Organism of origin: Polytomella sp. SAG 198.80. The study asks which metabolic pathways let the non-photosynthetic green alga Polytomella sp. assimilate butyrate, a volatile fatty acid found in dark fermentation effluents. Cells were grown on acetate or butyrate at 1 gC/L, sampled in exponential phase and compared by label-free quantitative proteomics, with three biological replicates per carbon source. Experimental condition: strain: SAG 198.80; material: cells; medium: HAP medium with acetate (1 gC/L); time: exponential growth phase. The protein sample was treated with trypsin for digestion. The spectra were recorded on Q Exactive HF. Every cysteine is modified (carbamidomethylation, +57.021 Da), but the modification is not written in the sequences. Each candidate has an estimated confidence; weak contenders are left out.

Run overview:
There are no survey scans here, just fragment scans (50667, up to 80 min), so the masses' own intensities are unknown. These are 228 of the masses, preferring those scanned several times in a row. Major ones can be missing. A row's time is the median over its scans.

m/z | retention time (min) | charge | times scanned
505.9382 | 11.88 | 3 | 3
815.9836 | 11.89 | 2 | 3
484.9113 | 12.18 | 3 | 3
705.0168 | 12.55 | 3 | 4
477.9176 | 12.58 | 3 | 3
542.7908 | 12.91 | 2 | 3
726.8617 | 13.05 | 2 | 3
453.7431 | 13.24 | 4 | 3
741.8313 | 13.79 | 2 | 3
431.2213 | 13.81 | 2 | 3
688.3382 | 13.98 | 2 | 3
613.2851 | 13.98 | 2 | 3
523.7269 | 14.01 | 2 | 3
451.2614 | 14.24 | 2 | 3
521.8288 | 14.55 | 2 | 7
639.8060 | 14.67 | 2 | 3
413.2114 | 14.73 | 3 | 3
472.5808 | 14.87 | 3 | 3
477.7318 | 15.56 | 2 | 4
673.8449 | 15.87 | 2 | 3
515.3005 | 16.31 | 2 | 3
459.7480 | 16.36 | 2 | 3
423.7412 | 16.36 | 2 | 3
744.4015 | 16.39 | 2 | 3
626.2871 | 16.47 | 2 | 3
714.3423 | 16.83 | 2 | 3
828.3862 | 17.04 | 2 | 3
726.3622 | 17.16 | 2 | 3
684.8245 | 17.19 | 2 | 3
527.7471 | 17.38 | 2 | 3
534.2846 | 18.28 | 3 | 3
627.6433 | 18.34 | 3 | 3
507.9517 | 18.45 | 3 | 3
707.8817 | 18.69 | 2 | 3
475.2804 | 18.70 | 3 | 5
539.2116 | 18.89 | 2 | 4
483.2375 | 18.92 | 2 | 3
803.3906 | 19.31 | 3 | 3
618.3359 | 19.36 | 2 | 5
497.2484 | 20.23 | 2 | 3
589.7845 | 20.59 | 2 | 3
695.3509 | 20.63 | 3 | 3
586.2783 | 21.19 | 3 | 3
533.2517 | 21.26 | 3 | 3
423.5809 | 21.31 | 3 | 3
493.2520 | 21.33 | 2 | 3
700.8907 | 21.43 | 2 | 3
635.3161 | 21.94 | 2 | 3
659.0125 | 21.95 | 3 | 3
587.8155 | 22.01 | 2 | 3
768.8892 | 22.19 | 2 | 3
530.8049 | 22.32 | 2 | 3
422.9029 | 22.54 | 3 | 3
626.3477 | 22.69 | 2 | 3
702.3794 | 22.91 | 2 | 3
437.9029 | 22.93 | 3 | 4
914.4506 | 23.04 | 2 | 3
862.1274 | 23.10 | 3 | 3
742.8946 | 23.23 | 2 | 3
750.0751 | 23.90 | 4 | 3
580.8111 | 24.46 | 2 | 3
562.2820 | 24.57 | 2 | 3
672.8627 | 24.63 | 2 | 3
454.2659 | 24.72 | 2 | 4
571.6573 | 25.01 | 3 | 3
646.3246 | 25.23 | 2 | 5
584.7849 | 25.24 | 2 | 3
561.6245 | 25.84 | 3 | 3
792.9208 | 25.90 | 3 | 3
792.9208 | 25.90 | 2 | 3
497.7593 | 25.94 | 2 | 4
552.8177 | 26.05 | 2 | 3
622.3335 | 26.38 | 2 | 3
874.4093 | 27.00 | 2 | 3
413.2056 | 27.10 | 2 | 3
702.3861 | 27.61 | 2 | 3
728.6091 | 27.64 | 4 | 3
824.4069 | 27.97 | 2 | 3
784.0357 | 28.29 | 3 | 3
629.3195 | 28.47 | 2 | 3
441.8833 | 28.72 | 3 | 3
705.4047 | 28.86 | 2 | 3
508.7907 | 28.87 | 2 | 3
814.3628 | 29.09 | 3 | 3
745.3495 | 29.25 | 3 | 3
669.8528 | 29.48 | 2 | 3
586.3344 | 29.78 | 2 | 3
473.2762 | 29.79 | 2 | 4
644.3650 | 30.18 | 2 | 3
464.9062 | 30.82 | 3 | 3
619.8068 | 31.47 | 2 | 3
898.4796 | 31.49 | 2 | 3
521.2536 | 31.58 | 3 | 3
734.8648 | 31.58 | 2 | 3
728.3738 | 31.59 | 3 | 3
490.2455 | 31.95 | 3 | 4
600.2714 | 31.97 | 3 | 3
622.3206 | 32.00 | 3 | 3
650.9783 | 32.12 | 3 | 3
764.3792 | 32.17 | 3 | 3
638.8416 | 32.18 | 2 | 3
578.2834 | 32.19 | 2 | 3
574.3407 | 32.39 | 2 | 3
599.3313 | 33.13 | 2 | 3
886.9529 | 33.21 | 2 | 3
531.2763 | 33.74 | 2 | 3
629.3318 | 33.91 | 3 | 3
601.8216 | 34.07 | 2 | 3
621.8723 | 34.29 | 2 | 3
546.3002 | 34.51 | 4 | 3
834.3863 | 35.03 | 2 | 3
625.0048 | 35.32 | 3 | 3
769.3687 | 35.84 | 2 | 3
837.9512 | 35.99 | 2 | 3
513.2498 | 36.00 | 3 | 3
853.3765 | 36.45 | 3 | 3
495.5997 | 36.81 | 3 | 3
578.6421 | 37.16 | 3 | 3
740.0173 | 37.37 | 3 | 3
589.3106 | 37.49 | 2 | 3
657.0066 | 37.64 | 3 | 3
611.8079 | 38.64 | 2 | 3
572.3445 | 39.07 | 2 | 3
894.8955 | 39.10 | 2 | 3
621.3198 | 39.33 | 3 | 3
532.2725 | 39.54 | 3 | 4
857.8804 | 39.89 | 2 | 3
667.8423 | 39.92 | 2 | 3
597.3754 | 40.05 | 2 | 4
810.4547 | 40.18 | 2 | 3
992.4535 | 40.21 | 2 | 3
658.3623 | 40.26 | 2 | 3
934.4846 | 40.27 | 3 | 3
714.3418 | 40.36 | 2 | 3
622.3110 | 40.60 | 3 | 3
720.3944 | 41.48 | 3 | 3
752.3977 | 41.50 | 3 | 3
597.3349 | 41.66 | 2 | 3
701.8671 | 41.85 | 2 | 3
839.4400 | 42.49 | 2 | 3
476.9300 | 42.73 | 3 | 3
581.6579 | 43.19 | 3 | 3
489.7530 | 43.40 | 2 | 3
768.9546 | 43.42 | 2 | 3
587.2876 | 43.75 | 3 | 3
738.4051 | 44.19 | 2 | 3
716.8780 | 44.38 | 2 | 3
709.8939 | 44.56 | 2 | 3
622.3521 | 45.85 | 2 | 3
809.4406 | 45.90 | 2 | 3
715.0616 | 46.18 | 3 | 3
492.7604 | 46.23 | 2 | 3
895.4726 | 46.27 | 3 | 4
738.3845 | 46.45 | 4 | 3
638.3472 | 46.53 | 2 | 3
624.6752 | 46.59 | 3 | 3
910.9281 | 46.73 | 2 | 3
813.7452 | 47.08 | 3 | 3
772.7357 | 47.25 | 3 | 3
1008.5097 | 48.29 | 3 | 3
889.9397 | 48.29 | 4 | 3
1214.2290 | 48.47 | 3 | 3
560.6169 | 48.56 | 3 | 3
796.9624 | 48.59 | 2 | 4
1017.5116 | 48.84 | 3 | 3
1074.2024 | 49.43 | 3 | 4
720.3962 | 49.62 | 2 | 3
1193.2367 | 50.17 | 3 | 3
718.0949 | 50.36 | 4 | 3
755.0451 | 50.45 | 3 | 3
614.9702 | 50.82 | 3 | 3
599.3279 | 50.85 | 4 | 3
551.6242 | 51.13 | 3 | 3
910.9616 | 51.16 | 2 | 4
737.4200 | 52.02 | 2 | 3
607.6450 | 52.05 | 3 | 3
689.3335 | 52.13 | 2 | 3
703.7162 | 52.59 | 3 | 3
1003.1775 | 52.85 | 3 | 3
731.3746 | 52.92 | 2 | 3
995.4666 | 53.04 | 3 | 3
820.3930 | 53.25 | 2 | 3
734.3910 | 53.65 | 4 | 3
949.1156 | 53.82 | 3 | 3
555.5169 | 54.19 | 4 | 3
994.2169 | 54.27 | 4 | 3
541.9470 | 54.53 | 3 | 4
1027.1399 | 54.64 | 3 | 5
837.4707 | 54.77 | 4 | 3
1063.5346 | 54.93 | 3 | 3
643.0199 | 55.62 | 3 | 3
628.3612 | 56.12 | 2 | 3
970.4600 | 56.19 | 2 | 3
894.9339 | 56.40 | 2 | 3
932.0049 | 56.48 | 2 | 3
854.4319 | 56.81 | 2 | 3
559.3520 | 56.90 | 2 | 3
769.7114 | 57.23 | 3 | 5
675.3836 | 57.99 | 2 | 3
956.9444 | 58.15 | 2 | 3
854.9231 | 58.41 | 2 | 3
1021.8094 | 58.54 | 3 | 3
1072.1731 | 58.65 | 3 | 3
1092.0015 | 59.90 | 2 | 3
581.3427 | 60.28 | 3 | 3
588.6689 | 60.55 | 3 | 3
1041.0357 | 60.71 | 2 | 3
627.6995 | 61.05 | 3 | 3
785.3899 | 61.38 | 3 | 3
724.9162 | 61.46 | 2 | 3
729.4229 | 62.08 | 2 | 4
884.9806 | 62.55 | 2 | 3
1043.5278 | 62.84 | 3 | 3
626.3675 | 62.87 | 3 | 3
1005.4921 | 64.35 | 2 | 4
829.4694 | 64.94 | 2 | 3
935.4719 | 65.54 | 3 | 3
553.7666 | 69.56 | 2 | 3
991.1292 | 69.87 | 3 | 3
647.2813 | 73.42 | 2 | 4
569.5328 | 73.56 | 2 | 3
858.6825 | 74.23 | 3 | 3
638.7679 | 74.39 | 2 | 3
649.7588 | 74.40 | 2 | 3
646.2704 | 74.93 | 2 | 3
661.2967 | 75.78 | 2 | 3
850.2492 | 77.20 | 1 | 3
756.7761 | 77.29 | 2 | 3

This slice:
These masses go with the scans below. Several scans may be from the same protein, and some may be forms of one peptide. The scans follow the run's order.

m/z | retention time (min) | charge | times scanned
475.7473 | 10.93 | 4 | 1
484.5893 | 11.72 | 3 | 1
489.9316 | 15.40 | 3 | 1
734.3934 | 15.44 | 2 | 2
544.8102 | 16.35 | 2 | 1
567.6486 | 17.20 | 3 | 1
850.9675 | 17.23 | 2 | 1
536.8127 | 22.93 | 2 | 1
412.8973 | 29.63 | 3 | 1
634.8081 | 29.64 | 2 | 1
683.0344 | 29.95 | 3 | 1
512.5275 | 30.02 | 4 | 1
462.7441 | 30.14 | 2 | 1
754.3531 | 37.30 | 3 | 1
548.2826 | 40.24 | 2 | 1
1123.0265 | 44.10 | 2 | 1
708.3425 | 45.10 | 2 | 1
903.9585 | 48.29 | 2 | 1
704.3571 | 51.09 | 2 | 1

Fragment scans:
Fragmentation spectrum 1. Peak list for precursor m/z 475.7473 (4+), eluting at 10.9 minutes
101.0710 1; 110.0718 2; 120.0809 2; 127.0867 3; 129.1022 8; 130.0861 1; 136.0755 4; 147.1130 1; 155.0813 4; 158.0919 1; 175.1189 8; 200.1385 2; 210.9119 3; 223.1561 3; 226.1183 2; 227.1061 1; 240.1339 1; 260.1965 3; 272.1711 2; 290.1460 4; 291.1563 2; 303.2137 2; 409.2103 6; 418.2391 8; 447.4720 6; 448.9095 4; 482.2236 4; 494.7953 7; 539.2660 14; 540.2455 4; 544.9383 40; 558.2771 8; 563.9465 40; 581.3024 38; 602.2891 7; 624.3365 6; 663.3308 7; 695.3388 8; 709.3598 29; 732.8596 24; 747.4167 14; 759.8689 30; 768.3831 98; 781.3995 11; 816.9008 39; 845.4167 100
Top candidate: LPGPASRPEGTQQYKDR (prob. 0.99)
Peak annotations: 175.12 (y1); 290.15 (y2); 418.24 (y3); 581.30 (y4); 291.16 (y4²⁺); 709.36 (y5); 732.86 (y12²⁺); 768.38 (y13²⁺); 816.90 (y14²⁺); 544.94 (y14³⁺); 845.42 (y15²⁺); 563.95 (y15³⁺); 447.47 (y16⁴⁺); 158.09 (y1-NH3); 602.29 (y10-H2O²⁺); 759.87 (y13-NH3²⁺); 127.09 (internal-PG-CO); 155.08 (internal-PG); 226.12 (internal-GPA); 101.07 (Imm-Q); 136.08 (Imm-Y)

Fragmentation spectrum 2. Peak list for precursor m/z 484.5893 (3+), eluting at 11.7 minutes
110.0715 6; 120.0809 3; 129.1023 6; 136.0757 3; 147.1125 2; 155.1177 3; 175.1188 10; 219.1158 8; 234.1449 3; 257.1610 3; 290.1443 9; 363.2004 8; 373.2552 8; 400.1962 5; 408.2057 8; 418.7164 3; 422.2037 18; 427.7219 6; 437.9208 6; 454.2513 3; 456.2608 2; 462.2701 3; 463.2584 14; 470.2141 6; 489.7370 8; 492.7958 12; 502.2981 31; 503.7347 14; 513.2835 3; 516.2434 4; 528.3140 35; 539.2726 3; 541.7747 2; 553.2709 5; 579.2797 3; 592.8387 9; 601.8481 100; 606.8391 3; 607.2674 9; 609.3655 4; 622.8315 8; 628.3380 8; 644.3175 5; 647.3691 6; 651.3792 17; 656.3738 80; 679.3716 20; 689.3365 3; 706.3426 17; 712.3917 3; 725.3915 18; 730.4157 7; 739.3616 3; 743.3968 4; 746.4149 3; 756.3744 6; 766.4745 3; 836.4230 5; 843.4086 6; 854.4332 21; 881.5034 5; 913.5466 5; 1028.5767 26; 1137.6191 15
Top candidate: HANFHVHYVISK (prob. 0.90)
Peak annotations: 147.11 (y1); 234.14 (y2); 609.37 (y5); 746.41 (y6); 470.21 (b4); 607.27 (b5); 706.34 (b6); 843.41 (b7); 422.20 (b7²⁺); 503.73 (b8²⁺); 553.27 (b9²⁺); 129.10 (y1-H2O); 644.32 (b11-H2O²⁺); 579.28 (a5); 110.07 (Imm-H); 120.08 (Imm-F); 136.08 (Imm-Y)

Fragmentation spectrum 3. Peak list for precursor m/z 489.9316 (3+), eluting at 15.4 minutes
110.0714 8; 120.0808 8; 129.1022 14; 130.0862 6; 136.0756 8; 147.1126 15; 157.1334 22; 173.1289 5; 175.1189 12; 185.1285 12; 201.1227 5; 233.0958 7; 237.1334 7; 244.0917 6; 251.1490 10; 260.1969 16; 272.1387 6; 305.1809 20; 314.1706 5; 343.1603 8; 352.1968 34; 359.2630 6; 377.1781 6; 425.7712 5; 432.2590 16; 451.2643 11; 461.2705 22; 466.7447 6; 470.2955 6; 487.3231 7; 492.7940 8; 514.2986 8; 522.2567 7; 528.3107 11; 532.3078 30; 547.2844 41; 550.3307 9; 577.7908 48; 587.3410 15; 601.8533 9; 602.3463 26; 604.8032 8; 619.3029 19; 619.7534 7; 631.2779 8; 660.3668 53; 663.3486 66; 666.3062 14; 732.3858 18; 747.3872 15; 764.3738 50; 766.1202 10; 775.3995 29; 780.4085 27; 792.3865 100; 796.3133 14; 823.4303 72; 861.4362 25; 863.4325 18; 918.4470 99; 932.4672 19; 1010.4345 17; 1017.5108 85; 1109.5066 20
Top candidate: VTLHVSNDDQVIK (prob. 0.99)
Peak annotations: 147.11 (y1); 260.20 (y2); 359.26 (y3); 487.32 (y4); 602.35 (y5); 918.45 (y8); 1017.51 (y9); 577.79 (y10²⁺); 201.12 (b2); 451.26 (b4); 550.33 (b5); 1109.51 (b10); 604.80 (b11²⁺); 129.10 (y1-H2O); 130.09 (y1-NH3); 470.30 (y4-NH3); 173.13 (a2); 343.16 (internal-DQV); 352.20 (internal-TLH); 110.07 (Imm-H)

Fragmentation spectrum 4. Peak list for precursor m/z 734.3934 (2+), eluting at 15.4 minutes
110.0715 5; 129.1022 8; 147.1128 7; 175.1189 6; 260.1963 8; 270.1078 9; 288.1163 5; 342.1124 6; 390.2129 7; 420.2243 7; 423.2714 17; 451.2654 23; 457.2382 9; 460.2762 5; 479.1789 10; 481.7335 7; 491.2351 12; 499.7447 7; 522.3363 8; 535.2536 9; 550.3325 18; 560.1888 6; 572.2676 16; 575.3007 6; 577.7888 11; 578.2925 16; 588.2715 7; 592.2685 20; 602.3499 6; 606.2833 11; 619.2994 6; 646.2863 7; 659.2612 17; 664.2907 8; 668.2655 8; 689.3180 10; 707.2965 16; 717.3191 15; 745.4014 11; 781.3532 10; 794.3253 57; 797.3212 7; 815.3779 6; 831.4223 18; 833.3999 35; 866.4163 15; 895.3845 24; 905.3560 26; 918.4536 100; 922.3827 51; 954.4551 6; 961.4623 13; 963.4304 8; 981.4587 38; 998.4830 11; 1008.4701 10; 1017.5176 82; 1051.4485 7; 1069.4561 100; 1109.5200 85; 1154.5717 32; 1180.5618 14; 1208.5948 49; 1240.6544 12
Same neutral mass as scan 3, at another charge and at about the same time. Recurring here: that scan's b5, b10, y1, y2, y5, y8, y9 and y10²⁺.
Top candidate: VTLHVSNDDQVIK (prob. 0.99)
Peak annotations: 147.11 (y1); 260.20 (y2); 602.35 (y5); 831.42 (y7); 918.45 (y8); 1017.52 (y9); 1154.57 (y10); 577.79 (y10²⁺); 451.27 (b4); 550.33 (b5); 981.46 (b9); 491.24 (b9²⁺); 1109.52 (b10); 1208.59 (b11); 129.10 (y1-H2O); 423.27 (a4); 522.34 (a5); 110.07 (Imm-H)

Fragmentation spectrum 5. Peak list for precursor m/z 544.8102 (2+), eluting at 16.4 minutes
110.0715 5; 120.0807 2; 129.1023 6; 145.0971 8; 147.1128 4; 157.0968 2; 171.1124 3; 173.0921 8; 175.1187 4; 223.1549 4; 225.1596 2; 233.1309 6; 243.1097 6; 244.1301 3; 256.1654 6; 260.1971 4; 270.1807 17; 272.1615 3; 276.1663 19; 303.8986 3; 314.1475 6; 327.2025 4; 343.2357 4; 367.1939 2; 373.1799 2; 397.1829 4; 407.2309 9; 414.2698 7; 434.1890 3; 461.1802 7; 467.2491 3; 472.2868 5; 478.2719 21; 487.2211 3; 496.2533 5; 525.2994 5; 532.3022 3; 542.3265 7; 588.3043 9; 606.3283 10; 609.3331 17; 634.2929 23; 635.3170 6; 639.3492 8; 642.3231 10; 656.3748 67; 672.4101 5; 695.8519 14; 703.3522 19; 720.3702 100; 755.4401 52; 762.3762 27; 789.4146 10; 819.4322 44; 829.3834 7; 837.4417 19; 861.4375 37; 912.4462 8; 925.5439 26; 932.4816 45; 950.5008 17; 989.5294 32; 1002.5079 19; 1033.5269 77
Top candidate: VGLVNQAM[Oxidation]IK (prob. 0.99)
Peak annotations: 147.11 (y1); 260.20 (y2); 407.23 (y3); 478.27 (y4); 606.33 (y5); 720.37 (y6); 819.43 (y7); 157.10 (b2); 270.18 (b3); 343.24 (y3-CH4SO); 414.27 (y4-CH4SO); 542.33 (y5-CH4SO); 656.37 (y6-CH4SO); 703.35 (y6-NH3); 755.44 (y7-CH4SO); 925.54 (y9-CH4SO); 129.10 (a2); 314.15 (internal-NQA); 327.20 (internal-LVN); 461.18 (internal-NQAM[Oxidation])

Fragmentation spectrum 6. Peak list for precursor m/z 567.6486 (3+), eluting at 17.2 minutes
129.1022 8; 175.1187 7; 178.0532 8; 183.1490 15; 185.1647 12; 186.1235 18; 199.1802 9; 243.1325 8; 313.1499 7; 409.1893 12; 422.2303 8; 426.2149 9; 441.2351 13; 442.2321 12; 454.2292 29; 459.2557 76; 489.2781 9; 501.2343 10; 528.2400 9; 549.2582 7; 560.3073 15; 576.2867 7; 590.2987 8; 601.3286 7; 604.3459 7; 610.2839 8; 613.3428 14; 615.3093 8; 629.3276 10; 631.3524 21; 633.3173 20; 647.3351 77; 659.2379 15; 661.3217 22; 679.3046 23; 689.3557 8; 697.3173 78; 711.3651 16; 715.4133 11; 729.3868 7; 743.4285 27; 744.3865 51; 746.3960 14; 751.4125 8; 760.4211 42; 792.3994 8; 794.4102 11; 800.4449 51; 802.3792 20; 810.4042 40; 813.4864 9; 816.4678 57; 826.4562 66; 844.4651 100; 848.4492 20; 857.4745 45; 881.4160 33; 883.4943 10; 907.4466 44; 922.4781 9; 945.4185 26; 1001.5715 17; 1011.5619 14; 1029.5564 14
Top candidate: NVIRPYTPISTPNTK (prob. 0.90)
Peak annotations: 459.26 (y4); 560.31 (y5); 647.34 (y6); 760.42 (y7); 857.47 (y8); 743.43 (b6); 844.47 (b7); 129.10 (y1-H2O); 442.23 (y4-NH3); 629.33 (y6-H2O); 826.46 (b7-H2O); 613.34 (b11-NH3²⁺); 186.12 (a2); 313.15 (internal-TPN)

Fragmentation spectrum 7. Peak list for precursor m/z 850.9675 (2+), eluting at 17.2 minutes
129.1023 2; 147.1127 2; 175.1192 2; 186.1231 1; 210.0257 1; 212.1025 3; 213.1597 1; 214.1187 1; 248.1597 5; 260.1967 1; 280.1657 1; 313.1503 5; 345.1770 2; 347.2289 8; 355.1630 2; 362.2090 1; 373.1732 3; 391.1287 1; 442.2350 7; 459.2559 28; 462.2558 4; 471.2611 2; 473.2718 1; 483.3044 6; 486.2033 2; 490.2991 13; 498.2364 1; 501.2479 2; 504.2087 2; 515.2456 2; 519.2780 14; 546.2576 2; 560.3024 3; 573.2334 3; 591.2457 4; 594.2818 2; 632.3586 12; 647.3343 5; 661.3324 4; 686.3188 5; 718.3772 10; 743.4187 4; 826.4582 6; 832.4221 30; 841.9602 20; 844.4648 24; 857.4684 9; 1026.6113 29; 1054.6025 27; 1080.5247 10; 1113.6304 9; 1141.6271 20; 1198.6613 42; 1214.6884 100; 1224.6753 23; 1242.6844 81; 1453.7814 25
The same neutral mass as scan 6, in a different charge state and at about the same time. Shared peaks include scan 6's b6, b7, y4, y5, y6 and y8.
Top candidate: NVIRPYTPISTPNTK (prob. 0.99)
Peak annotations: 147.11 (y1); 248.16 (y2); 459.26 (y4); 560.30 (y5); 647.33 (y6); 857.47 (y8); 214.12 (b2); 483.30 (b4); 743.42 (b6); 844.46 (b7); 471.26 (b8²⁺); 1054.60 (b9); 1141.63 (b10); 1242.68 (b11); 1453.78 (b13); 129.10 (y1-H2O); 345.18 (y3-NH3); 442.24 (y4-NH3); 826.46 (b7-H2O); 462.26 (b8-H2O²⁺); 1224.68 (b11-H2O); 186.12 (a2); 1026.61 (a9); 1214.69 (a11); 841.96 (precursor-H2O²⁺); 212.10 (internal-PN); 213.16 (internal-VI); 313.15 (internal-TPN)

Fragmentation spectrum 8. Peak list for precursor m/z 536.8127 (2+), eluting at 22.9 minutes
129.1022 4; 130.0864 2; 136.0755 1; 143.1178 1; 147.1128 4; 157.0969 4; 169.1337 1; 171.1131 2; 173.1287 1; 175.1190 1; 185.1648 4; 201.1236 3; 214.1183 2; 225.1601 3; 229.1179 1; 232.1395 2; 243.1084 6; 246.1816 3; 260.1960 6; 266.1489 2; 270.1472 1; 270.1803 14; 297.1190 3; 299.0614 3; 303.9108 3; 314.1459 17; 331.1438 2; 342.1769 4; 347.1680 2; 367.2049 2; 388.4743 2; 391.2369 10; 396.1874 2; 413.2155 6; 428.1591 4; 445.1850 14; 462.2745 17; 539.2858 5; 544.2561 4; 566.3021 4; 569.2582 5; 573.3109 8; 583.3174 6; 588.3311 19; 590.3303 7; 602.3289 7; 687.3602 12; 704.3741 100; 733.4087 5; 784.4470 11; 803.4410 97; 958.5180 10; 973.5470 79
Relative to scan 5, the neutral mass is about 16.00 Da lighter. Shared peaks include scan 5's b2, b3, y1 and y2. Shifted by that mass: scan 5's y3 to 391.24, y4 to 462.27, y5 to 590.33, y6 to 704.37, y7 to 803.44.
Top candidate: VGLVNQAMIK (prob. 0.99)
Peak annotations: 147.11 (y1); 260.20 (y2); 391.24 (y3); 462.27 (y4); 590.33 (y5); 704.37 (y6); 803.44 (y7); 973.55 (y9); 157.10 (b2); 270.18 (b3); 130.09 (y1-NH3); 573.31 (y5-NH3); 129.10 (a2); 143.12 (internal-GL-CO); 171.11 (internal-GL); 214.12 (internal-VN); 243.11 (internal-NQ); 314.15 (internal-NQA); 331.14 (internal-QAM); 342.18 (internal-VNQ); 413.22 (internal-VNQA); 445.19 (internal-NQAM)

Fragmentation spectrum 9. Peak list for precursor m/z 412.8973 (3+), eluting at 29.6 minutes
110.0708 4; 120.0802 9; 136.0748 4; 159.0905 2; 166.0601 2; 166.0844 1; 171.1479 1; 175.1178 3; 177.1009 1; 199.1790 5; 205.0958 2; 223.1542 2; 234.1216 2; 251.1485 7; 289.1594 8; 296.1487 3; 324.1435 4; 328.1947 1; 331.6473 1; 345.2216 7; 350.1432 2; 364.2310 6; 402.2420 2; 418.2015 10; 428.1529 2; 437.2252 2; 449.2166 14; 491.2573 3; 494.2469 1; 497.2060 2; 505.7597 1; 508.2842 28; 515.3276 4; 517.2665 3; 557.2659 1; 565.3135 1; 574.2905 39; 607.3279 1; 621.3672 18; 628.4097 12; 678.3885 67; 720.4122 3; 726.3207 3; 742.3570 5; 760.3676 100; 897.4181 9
Top candidate: LLLHWGVEGGR (prob. 0.99)
Peak annotations: 175.12 (y1); 289.16 (y3); 418.20 (y4); 517.27 (y5); 574.29 (y6); 760.37 (y7); 897.42 (y8); 449.22 (y8²⁺); 505.76 (y9²⁺); 720.41 (b6); 557.27 (y6-NH3); 742.36 (y7-H2O); 199.18 (a2); 223.15 (internal-LH-CO); 251.15 (internal-LH); 296.15 (internal-HW-CO); 324.14 (internal-HW); 364.23 (internal-LLH); 437.23 (internal-LHW); 494.25 (internal-LHWG); 110.07 (Imm-H); 159.09 (Imm-W)

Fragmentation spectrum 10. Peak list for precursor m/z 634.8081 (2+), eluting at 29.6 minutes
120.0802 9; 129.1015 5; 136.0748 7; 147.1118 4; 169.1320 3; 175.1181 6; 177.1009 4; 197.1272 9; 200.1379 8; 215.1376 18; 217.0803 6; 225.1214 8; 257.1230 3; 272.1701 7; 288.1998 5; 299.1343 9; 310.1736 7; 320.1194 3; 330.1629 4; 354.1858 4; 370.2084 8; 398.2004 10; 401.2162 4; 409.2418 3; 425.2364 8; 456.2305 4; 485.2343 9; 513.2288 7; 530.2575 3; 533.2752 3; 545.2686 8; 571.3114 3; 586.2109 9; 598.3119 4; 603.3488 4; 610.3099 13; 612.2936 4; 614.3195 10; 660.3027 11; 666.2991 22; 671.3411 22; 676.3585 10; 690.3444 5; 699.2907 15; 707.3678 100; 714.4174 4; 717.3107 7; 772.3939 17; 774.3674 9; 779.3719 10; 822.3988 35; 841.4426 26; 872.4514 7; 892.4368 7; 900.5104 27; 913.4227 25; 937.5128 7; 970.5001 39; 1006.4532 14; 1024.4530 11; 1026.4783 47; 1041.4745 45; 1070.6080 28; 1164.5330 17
Top candidate: ELGFDPSNVYK (prob. 0.99)
Peak annotations: 147.11 (y1); 310.17 (y2); 409.24 (y3); 610.31 (y5); 707.37 (y6); 354.19 (y6²⁺); 822.40 (y7); 485.23 (y8²⁺); 1026.48 (y9); 129.10 (y1-H2O); 690.34 (y6-NH3); 225.12 (b2-H2O); 215.14 (a2); 299.13 (internal-PSN); 320.12 (internal-GFD); 398.20 (internal-PSNV); 120.08 (Imm-F); 136.07 (Imm-Y)

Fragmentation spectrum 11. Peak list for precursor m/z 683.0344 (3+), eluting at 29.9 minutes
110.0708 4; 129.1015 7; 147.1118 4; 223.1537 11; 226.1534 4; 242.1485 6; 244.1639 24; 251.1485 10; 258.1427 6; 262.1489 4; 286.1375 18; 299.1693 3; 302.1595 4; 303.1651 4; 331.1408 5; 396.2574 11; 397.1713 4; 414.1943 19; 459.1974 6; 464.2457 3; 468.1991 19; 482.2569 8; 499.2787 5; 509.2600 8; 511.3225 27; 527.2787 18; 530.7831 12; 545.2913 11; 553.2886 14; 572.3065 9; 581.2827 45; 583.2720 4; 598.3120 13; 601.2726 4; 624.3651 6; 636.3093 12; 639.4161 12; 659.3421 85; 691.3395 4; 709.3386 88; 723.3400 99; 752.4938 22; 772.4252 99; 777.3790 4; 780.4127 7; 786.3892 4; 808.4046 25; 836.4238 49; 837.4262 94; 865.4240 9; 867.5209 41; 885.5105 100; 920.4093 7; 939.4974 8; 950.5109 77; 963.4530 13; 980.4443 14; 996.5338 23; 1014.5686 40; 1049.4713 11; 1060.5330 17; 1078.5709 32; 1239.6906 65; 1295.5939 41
Top candidate: HICGLQVGDSLDLKGPIPK (prob. 0.99)
Peak annotations: 147.11 (y1); 244.16 (y2); 511.32 (y5); 639.42 (y6); 752.49 (y7); 867.52 (y8); 1239.69 (y12); 251.15 (b2); 468.20 (b4); 581.28 (b5); 709.34 (b6); 808.40 (b7); 865.42 (b8); 980.44 (b9); 1295.59 (b12); 129.10 (y1-H2O); 226.15 (y2-H2O); 691.34 (b6-H2O); 1049.47 (b10-H2O); 837.43 (b16-NH3²⁺); 223.15 (a2); 553.29 (a5); 780.41 (a7); 299.17 (internal-GLQ); 331.14 (internal-ICG); 396.26 (internal-LKGP); 459.20 (internal-CGLQ); 110.07 (Imm-H)

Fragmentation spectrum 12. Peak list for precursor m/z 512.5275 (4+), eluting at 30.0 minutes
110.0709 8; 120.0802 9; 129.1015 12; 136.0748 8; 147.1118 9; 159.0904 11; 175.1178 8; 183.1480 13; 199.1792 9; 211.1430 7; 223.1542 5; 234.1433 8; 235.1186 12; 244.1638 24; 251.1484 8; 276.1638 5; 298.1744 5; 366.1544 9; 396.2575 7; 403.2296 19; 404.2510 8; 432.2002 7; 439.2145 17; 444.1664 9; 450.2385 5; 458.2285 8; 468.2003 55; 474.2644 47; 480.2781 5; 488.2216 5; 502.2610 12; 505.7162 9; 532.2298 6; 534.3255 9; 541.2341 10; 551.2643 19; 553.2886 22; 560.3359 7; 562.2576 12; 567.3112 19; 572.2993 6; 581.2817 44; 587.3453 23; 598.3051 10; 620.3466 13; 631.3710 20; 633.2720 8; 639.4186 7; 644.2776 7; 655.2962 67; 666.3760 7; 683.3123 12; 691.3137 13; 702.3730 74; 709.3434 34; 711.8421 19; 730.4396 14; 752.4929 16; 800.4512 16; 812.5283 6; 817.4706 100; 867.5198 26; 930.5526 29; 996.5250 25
The same neutral mass as scan 11, in a different charge state and at about the same time. The peaks in common include scan 11's b4, b5, b6, y1, y2, y6, y7 and y8.
Top candidate: HICGLQVGDSLDLKGPIPK (prob. 0.99)
Peak annotations: 147.11 (y1); 244.16 (y2); 639.42 (y6); 752.49 (y7); 867.52 (y8); 534.33 (y10²⁺); 620.35 (y12²⁺); 251.15 (b2); 468.20 (b4); 581.28 (b5); 709.34 (b6); 129.10 (y1-H2O); 223.15 (a2); 553.29 (a5); 396.26 (internal-LKGP); 110.07 (Imm-H)

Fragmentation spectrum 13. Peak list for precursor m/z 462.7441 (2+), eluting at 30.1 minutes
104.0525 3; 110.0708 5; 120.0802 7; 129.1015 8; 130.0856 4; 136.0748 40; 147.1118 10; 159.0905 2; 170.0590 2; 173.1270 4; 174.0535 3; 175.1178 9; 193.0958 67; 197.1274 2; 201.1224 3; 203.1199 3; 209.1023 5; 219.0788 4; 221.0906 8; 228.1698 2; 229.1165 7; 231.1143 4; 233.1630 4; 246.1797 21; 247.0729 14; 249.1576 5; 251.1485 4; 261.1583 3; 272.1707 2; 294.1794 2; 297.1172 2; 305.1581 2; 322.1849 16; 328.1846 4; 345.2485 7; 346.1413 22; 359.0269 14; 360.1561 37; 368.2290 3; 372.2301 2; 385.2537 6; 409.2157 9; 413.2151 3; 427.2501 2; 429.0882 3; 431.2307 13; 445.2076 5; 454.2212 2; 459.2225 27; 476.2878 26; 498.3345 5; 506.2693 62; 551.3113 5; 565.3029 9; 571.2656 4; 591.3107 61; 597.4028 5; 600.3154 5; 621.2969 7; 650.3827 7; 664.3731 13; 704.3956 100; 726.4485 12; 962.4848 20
Top candidate: GYLDMVVK (prob. 0.99)
Peak annotations: 147.11 (y1); 246.18 (y2); 345.25 (y3); 476.29 (y4); 591.31 (y5); 704.40 (y6); 221.09 (b2); 129.10 (y1-H2O); 130.09 (y1-NH3); 228.17 (y2-H2O); 193.10 (a2); 201.12 (internal-LD-CO); 203.12 (internal-MV-CO); 219.08 (internal-DM-CO); 229.12 (internal-LD); 231.11 (internal-MV); 247.07 (internal-DM); 346.14 (internal-DMV); 360.16 (internal-LDM); 445.21 (internal-DMVV); 459.22 (internal-LDMV); 104.05 (Imm-M); 136.07 (Imm-Y)

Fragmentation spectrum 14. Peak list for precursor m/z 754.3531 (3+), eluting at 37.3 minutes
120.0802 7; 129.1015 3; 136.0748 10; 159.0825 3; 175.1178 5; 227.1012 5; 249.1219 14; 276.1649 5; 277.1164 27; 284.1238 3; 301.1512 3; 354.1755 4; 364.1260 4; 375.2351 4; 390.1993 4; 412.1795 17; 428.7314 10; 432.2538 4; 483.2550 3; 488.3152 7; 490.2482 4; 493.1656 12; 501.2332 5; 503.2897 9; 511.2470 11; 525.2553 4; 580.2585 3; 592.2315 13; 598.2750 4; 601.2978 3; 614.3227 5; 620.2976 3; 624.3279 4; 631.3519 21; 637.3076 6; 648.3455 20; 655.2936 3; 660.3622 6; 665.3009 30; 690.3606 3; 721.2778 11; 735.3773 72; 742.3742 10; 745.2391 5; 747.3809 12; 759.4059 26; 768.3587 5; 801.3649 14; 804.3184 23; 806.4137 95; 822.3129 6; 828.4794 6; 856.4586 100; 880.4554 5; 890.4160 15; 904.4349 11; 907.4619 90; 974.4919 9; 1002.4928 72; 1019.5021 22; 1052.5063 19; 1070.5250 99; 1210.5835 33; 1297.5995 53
Top candidate: FELPEGQVSGM[Oxidation]YTASCLVTR (prob. 0.99)
Peak annotations: 175.12 (y1); 276.16 (y2); 375.24 (y3); 488.32 (y4); 648.35 (y5); 735.38 (y6); 806.41 (y7); 907.46 (y8); 1070.53 (y9); 277.12 (b2); 390.20 (b3); 801.36 (b7); 1052.51 (y9-H2O); 1210.58 (y11-CH4SO); 249.12 (a2); 227.10 (internal-PE); 284.12 (internal-PEG); 412.18 (internal-PEGQ); 511.25 (internal-PEGQV); 598.28 (internal-PEGQVS); 120.08 (Imm-F); 136.07 (Imm-Y)

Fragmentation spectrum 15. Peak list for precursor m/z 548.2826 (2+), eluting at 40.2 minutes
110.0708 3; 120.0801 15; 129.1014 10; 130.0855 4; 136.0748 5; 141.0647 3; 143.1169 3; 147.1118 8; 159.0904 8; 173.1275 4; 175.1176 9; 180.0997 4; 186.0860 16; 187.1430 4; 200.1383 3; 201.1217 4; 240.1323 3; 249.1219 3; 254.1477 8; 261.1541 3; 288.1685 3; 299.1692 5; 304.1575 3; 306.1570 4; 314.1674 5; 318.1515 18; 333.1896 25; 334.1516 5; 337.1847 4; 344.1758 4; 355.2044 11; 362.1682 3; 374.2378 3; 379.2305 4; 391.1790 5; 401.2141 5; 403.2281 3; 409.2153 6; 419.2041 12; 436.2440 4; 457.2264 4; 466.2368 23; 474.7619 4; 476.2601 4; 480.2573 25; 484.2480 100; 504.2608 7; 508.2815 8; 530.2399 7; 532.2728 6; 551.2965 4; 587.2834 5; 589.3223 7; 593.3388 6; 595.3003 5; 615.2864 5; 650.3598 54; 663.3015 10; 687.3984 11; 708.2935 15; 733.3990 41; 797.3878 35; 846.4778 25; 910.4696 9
Top candidate: ANLM[Oxidation]GLFWK (prob. 0.99)
Peak annotations: 147.11 (y1); 333.19 (y2); 480.26 (y3); 593.34 (y4); 650.36 (y5); 797.39 (y6); 186.09 (b2); 299.17 (b3); 129.10 (y1-H2O); 130.09 (y1-NH3); 733.40 (y6-CH4SO); 846.48 (y7-CH4SO); 120.08 (Imm-F); 159.09 (Imm-W)

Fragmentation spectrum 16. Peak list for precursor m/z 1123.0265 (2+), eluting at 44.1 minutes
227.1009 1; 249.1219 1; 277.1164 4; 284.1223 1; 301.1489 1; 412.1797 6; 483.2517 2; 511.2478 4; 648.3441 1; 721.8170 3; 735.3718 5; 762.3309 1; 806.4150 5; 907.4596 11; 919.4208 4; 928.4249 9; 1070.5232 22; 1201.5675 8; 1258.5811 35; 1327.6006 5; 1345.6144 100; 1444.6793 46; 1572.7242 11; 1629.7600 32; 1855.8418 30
Relative to scan 14, this peptide measures about 16.00 Da lighter. Shared peaks include that scan's b2, y5, y6, y7, y8 and y9.
Top candidate: FELPEGQVSGMYTASCLVTR (prob. 0.99)
Peak annotations: 648.34 (y5); 735.37 (y6); 806.42 (y7); 907.46 (y8); 1070.52 (y9); 1201.57 (y10); 1258.58 (y11); 1345.61 (y12); 1444.68 (y13); 1572.72 (y14); 1629.76 (y15); 1855.84 (y17); 928.42 (y17²⁺); 277.12 (b2); 1327.60 (y12-H2O); 919.42 (y17-H2O²⁺); 249.12 (a2); 227.10 (internal-PE); 284.12 (internal-PEG); 412.18 (internal-PEGQ); 511.25 (internal-PEGQV)

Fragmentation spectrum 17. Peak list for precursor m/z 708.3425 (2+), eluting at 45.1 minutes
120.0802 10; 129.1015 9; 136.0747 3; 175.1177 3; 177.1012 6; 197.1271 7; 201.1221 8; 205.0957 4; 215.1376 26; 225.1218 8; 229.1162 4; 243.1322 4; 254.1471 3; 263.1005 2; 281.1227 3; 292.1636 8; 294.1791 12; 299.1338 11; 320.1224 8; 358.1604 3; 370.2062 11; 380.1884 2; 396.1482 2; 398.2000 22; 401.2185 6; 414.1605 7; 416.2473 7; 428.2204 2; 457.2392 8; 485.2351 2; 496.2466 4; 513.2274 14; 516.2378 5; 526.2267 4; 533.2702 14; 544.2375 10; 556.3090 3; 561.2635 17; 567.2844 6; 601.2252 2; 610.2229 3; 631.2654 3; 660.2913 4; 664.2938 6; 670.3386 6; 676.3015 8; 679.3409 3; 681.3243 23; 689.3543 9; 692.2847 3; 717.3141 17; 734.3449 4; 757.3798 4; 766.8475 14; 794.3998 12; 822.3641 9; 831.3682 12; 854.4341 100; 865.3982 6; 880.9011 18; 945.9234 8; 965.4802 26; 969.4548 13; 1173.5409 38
Relative to scan 10, this peptide measures about 147.07 Da heavier. Moved by the same mass: that scan's y1 to 294.18 (y2 here), y2 to 457.24 (y3 here), y3 to 556.31 (y4 here), y5 to 757.38 (y6 here), y6 to 854.43 (y7 here).
Top candidate: ELGFDPSNVYKF (prob. 0.99)
Peak annotations: 294.18 (y2); 457.24 (y3); 556.31 (y4); 670.34 (y5); 757.38 (y6); 854.43 (y7); 969.45 (y8); 485.24 (y8²⁺); 1173.54 (y10); 243.13 (b2); 225.12 (b2-H2O); 544.24 (b5-H2O); 215.14 (a2); 281.12 (internal-PSN-H2O); 299.13 (internal-PSN); 320.12 (internal-GFD); 398.20 (internal-PSNV); 414.16 (internal-DPSN); 561.26 (internal-PSNVY); 689.35 (internal-PSNVYK); 120.08 (Imm-F); 136.07 (Imm-Y)

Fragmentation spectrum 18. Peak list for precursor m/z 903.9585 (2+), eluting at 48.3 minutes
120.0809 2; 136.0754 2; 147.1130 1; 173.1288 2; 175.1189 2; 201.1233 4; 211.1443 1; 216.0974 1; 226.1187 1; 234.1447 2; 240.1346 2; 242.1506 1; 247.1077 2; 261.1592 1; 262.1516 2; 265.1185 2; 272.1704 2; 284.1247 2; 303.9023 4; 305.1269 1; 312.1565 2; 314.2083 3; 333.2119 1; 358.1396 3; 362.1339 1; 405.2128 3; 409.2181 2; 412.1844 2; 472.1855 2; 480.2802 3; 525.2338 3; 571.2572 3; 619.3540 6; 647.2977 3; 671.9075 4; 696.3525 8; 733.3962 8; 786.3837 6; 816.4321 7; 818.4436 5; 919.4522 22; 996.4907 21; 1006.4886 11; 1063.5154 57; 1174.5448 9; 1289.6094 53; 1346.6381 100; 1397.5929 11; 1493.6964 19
Top candidate: SLLFGPEGSGENPLFSR (prob. 0.99)
Peak annotations: 175.12 (y1); 262.15 (y2); 409.22 (y3); 619.35 (y5); 733.40 (y6); 919.45 (y8); 1006.49 (y9); 1063.52 (y10); 1289.61 (y12); 1346.64 (y13); 1493.70 (y14); 201.12 (b2); 314.21 (b3); 1174.54 (y11-H2O); 173.13 (a2); 211.14 (internal-PL); 261.16 (internal-LF); 284.12 (internal-GPE); 120.08 (Imm-F)

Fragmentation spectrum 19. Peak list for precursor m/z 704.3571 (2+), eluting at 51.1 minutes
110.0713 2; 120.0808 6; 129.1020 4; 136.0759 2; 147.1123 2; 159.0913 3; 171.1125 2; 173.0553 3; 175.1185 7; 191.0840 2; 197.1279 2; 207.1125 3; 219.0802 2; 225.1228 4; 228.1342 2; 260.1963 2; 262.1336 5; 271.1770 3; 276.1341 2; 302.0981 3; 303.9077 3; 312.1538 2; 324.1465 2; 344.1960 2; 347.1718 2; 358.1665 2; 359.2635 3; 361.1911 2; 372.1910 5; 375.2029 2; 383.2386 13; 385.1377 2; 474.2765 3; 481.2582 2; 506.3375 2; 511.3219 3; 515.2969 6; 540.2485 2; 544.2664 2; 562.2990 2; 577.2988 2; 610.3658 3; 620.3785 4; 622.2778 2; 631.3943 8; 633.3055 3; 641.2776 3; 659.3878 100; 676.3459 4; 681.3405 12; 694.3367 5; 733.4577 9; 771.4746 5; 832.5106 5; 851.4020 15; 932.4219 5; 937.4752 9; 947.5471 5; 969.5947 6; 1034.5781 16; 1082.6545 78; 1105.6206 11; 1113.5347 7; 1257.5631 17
Top candidate: GDEASDVLNFVLK as its M+1 isotope (prob. 0.99)
Peak annotations: 147.11 (y1); 260.20 (y2); 359.26 (y3); 506.34 (y4); 620.38 (y5); 733.46 (y6); 947.55 (y8); 474.28 (y8²⁺); 1034.58 (y9); 1105.62 (y10); 173.06 (b2); 302.10 (b3); 129.10 (y1-H2O); 120.08 (Imm-F)

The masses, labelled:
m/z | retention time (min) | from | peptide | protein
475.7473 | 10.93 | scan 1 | LPGPASRPEGTQQYKDR | Alpha-glucan water dikinase-like N-terminal Ig-like domain-containing protein (A0A7S0UXU7)
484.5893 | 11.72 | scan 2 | HANFHVHYVISK | NADH-cytochrome b5 reductase (A0A7S0ULK4)
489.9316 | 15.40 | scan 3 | VTLHVSNDDQVIK | Alpha-glucan water dikinase-like N-terminal Ig-like domain-containing protein (A0A7S0UXU7)
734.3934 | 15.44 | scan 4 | VTLHVSNDDQVIK | Alpha-glucan water dikinase-like N-terminal Ig-like domain-containing protein (A0A7S0UXU7)
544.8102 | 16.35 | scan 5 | VGLVNQAM[Oxidation]IK | NADH-cytochrome b5 reductase (A0A7S0ULK4)
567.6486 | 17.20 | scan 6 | NVIRPYTPISTPNTK | NADH-cytochrome b5 reductase (A0A7S0ULK4)
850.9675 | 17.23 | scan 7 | NVIRPYTPISTPNTK | NADH-cytochrome b5 reductase (A0A7S0ULK4)
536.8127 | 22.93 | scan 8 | VGLVNQAMIK | NADH-cytochrome b5 reductase (A0A7S0ULK4)
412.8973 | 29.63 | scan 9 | LLLHWGVEGGR | Alpha-glucan water dikinase-like N-terminal Ig-like domain-containing protein (A0A7S0UXU7)
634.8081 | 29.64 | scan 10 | ELGFDPSNVYK | NADH-cytochrome b5 reductase (A0A7S0ULK4)
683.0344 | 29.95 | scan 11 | HICGLQVGDSLDLKGPIPK | NADH-cytochrome b5 reductase (A0A7S0ULK4)
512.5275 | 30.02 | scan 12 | HICGLQVGDSLDLKGPIPK | NADH-cytochrome b5 reductase (A0A7S0ULK4)
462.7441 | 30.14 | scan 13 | GYLDMVVK | NADH-cytochrome b5 reductase (A0A7S0ULK4)
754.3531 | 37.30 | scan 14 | FELPEGQVSGM[Oxidation]YTASCLVTR | NADH-cytochrome b5 reductase (A0A7S0ULK4)
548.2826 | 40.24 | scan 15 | ANLM[Oxidation]GLFWK | NADH-cytochrome b5 reductase (A0A7S0ULK4)
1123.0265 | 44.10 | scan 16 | FELPEGQVSGMYTASCLVTR | NADH-cytochrome b5 reductase (A0A7S0ULK4)
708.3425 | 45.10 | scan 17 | ELGFDPSNVYKF | NADH-cytochrome b5 reductase (A0A7S0ULK4)
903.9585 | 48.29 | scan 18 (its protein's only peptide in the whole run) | SLLFGPEGSGENPLFSR | Uncharacterized protein (A0A7S0VIW3) (rests on one peptide)
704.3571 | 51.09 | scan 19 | GDEASDVLNFVLK as its M+1 isotope | Alpha-glucan water dikinase-like N-terminal Ig-like domain-containing protein (A0A7S0UXU7)

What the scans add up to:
- Scans 1, 3, 4, 9 and 19: 4 peptides of Alpha-glucan water dikinase-like N-terminal Ig-like domain-containing protein (PPAR00522_LOCUS11356, A0A7S0UXU7, Polytomella parva). These scans cover residues 100-112, 122-132, 140-156 and 179-191 of its 326 residues.
- Scans 2, 5, 6, 7, 8, 10, 11, 12, 13, 14, 15, 16 and 17: 9 peptides of NADH-cytochrome b5 reductase (PPAR00522_LOCUS2090, A0A7S0ULK4, Polytomella parva). These scans cover residues 64-83, 92-114, 124-142, 207-227, 230-239 and 282-293 of its 293 residues.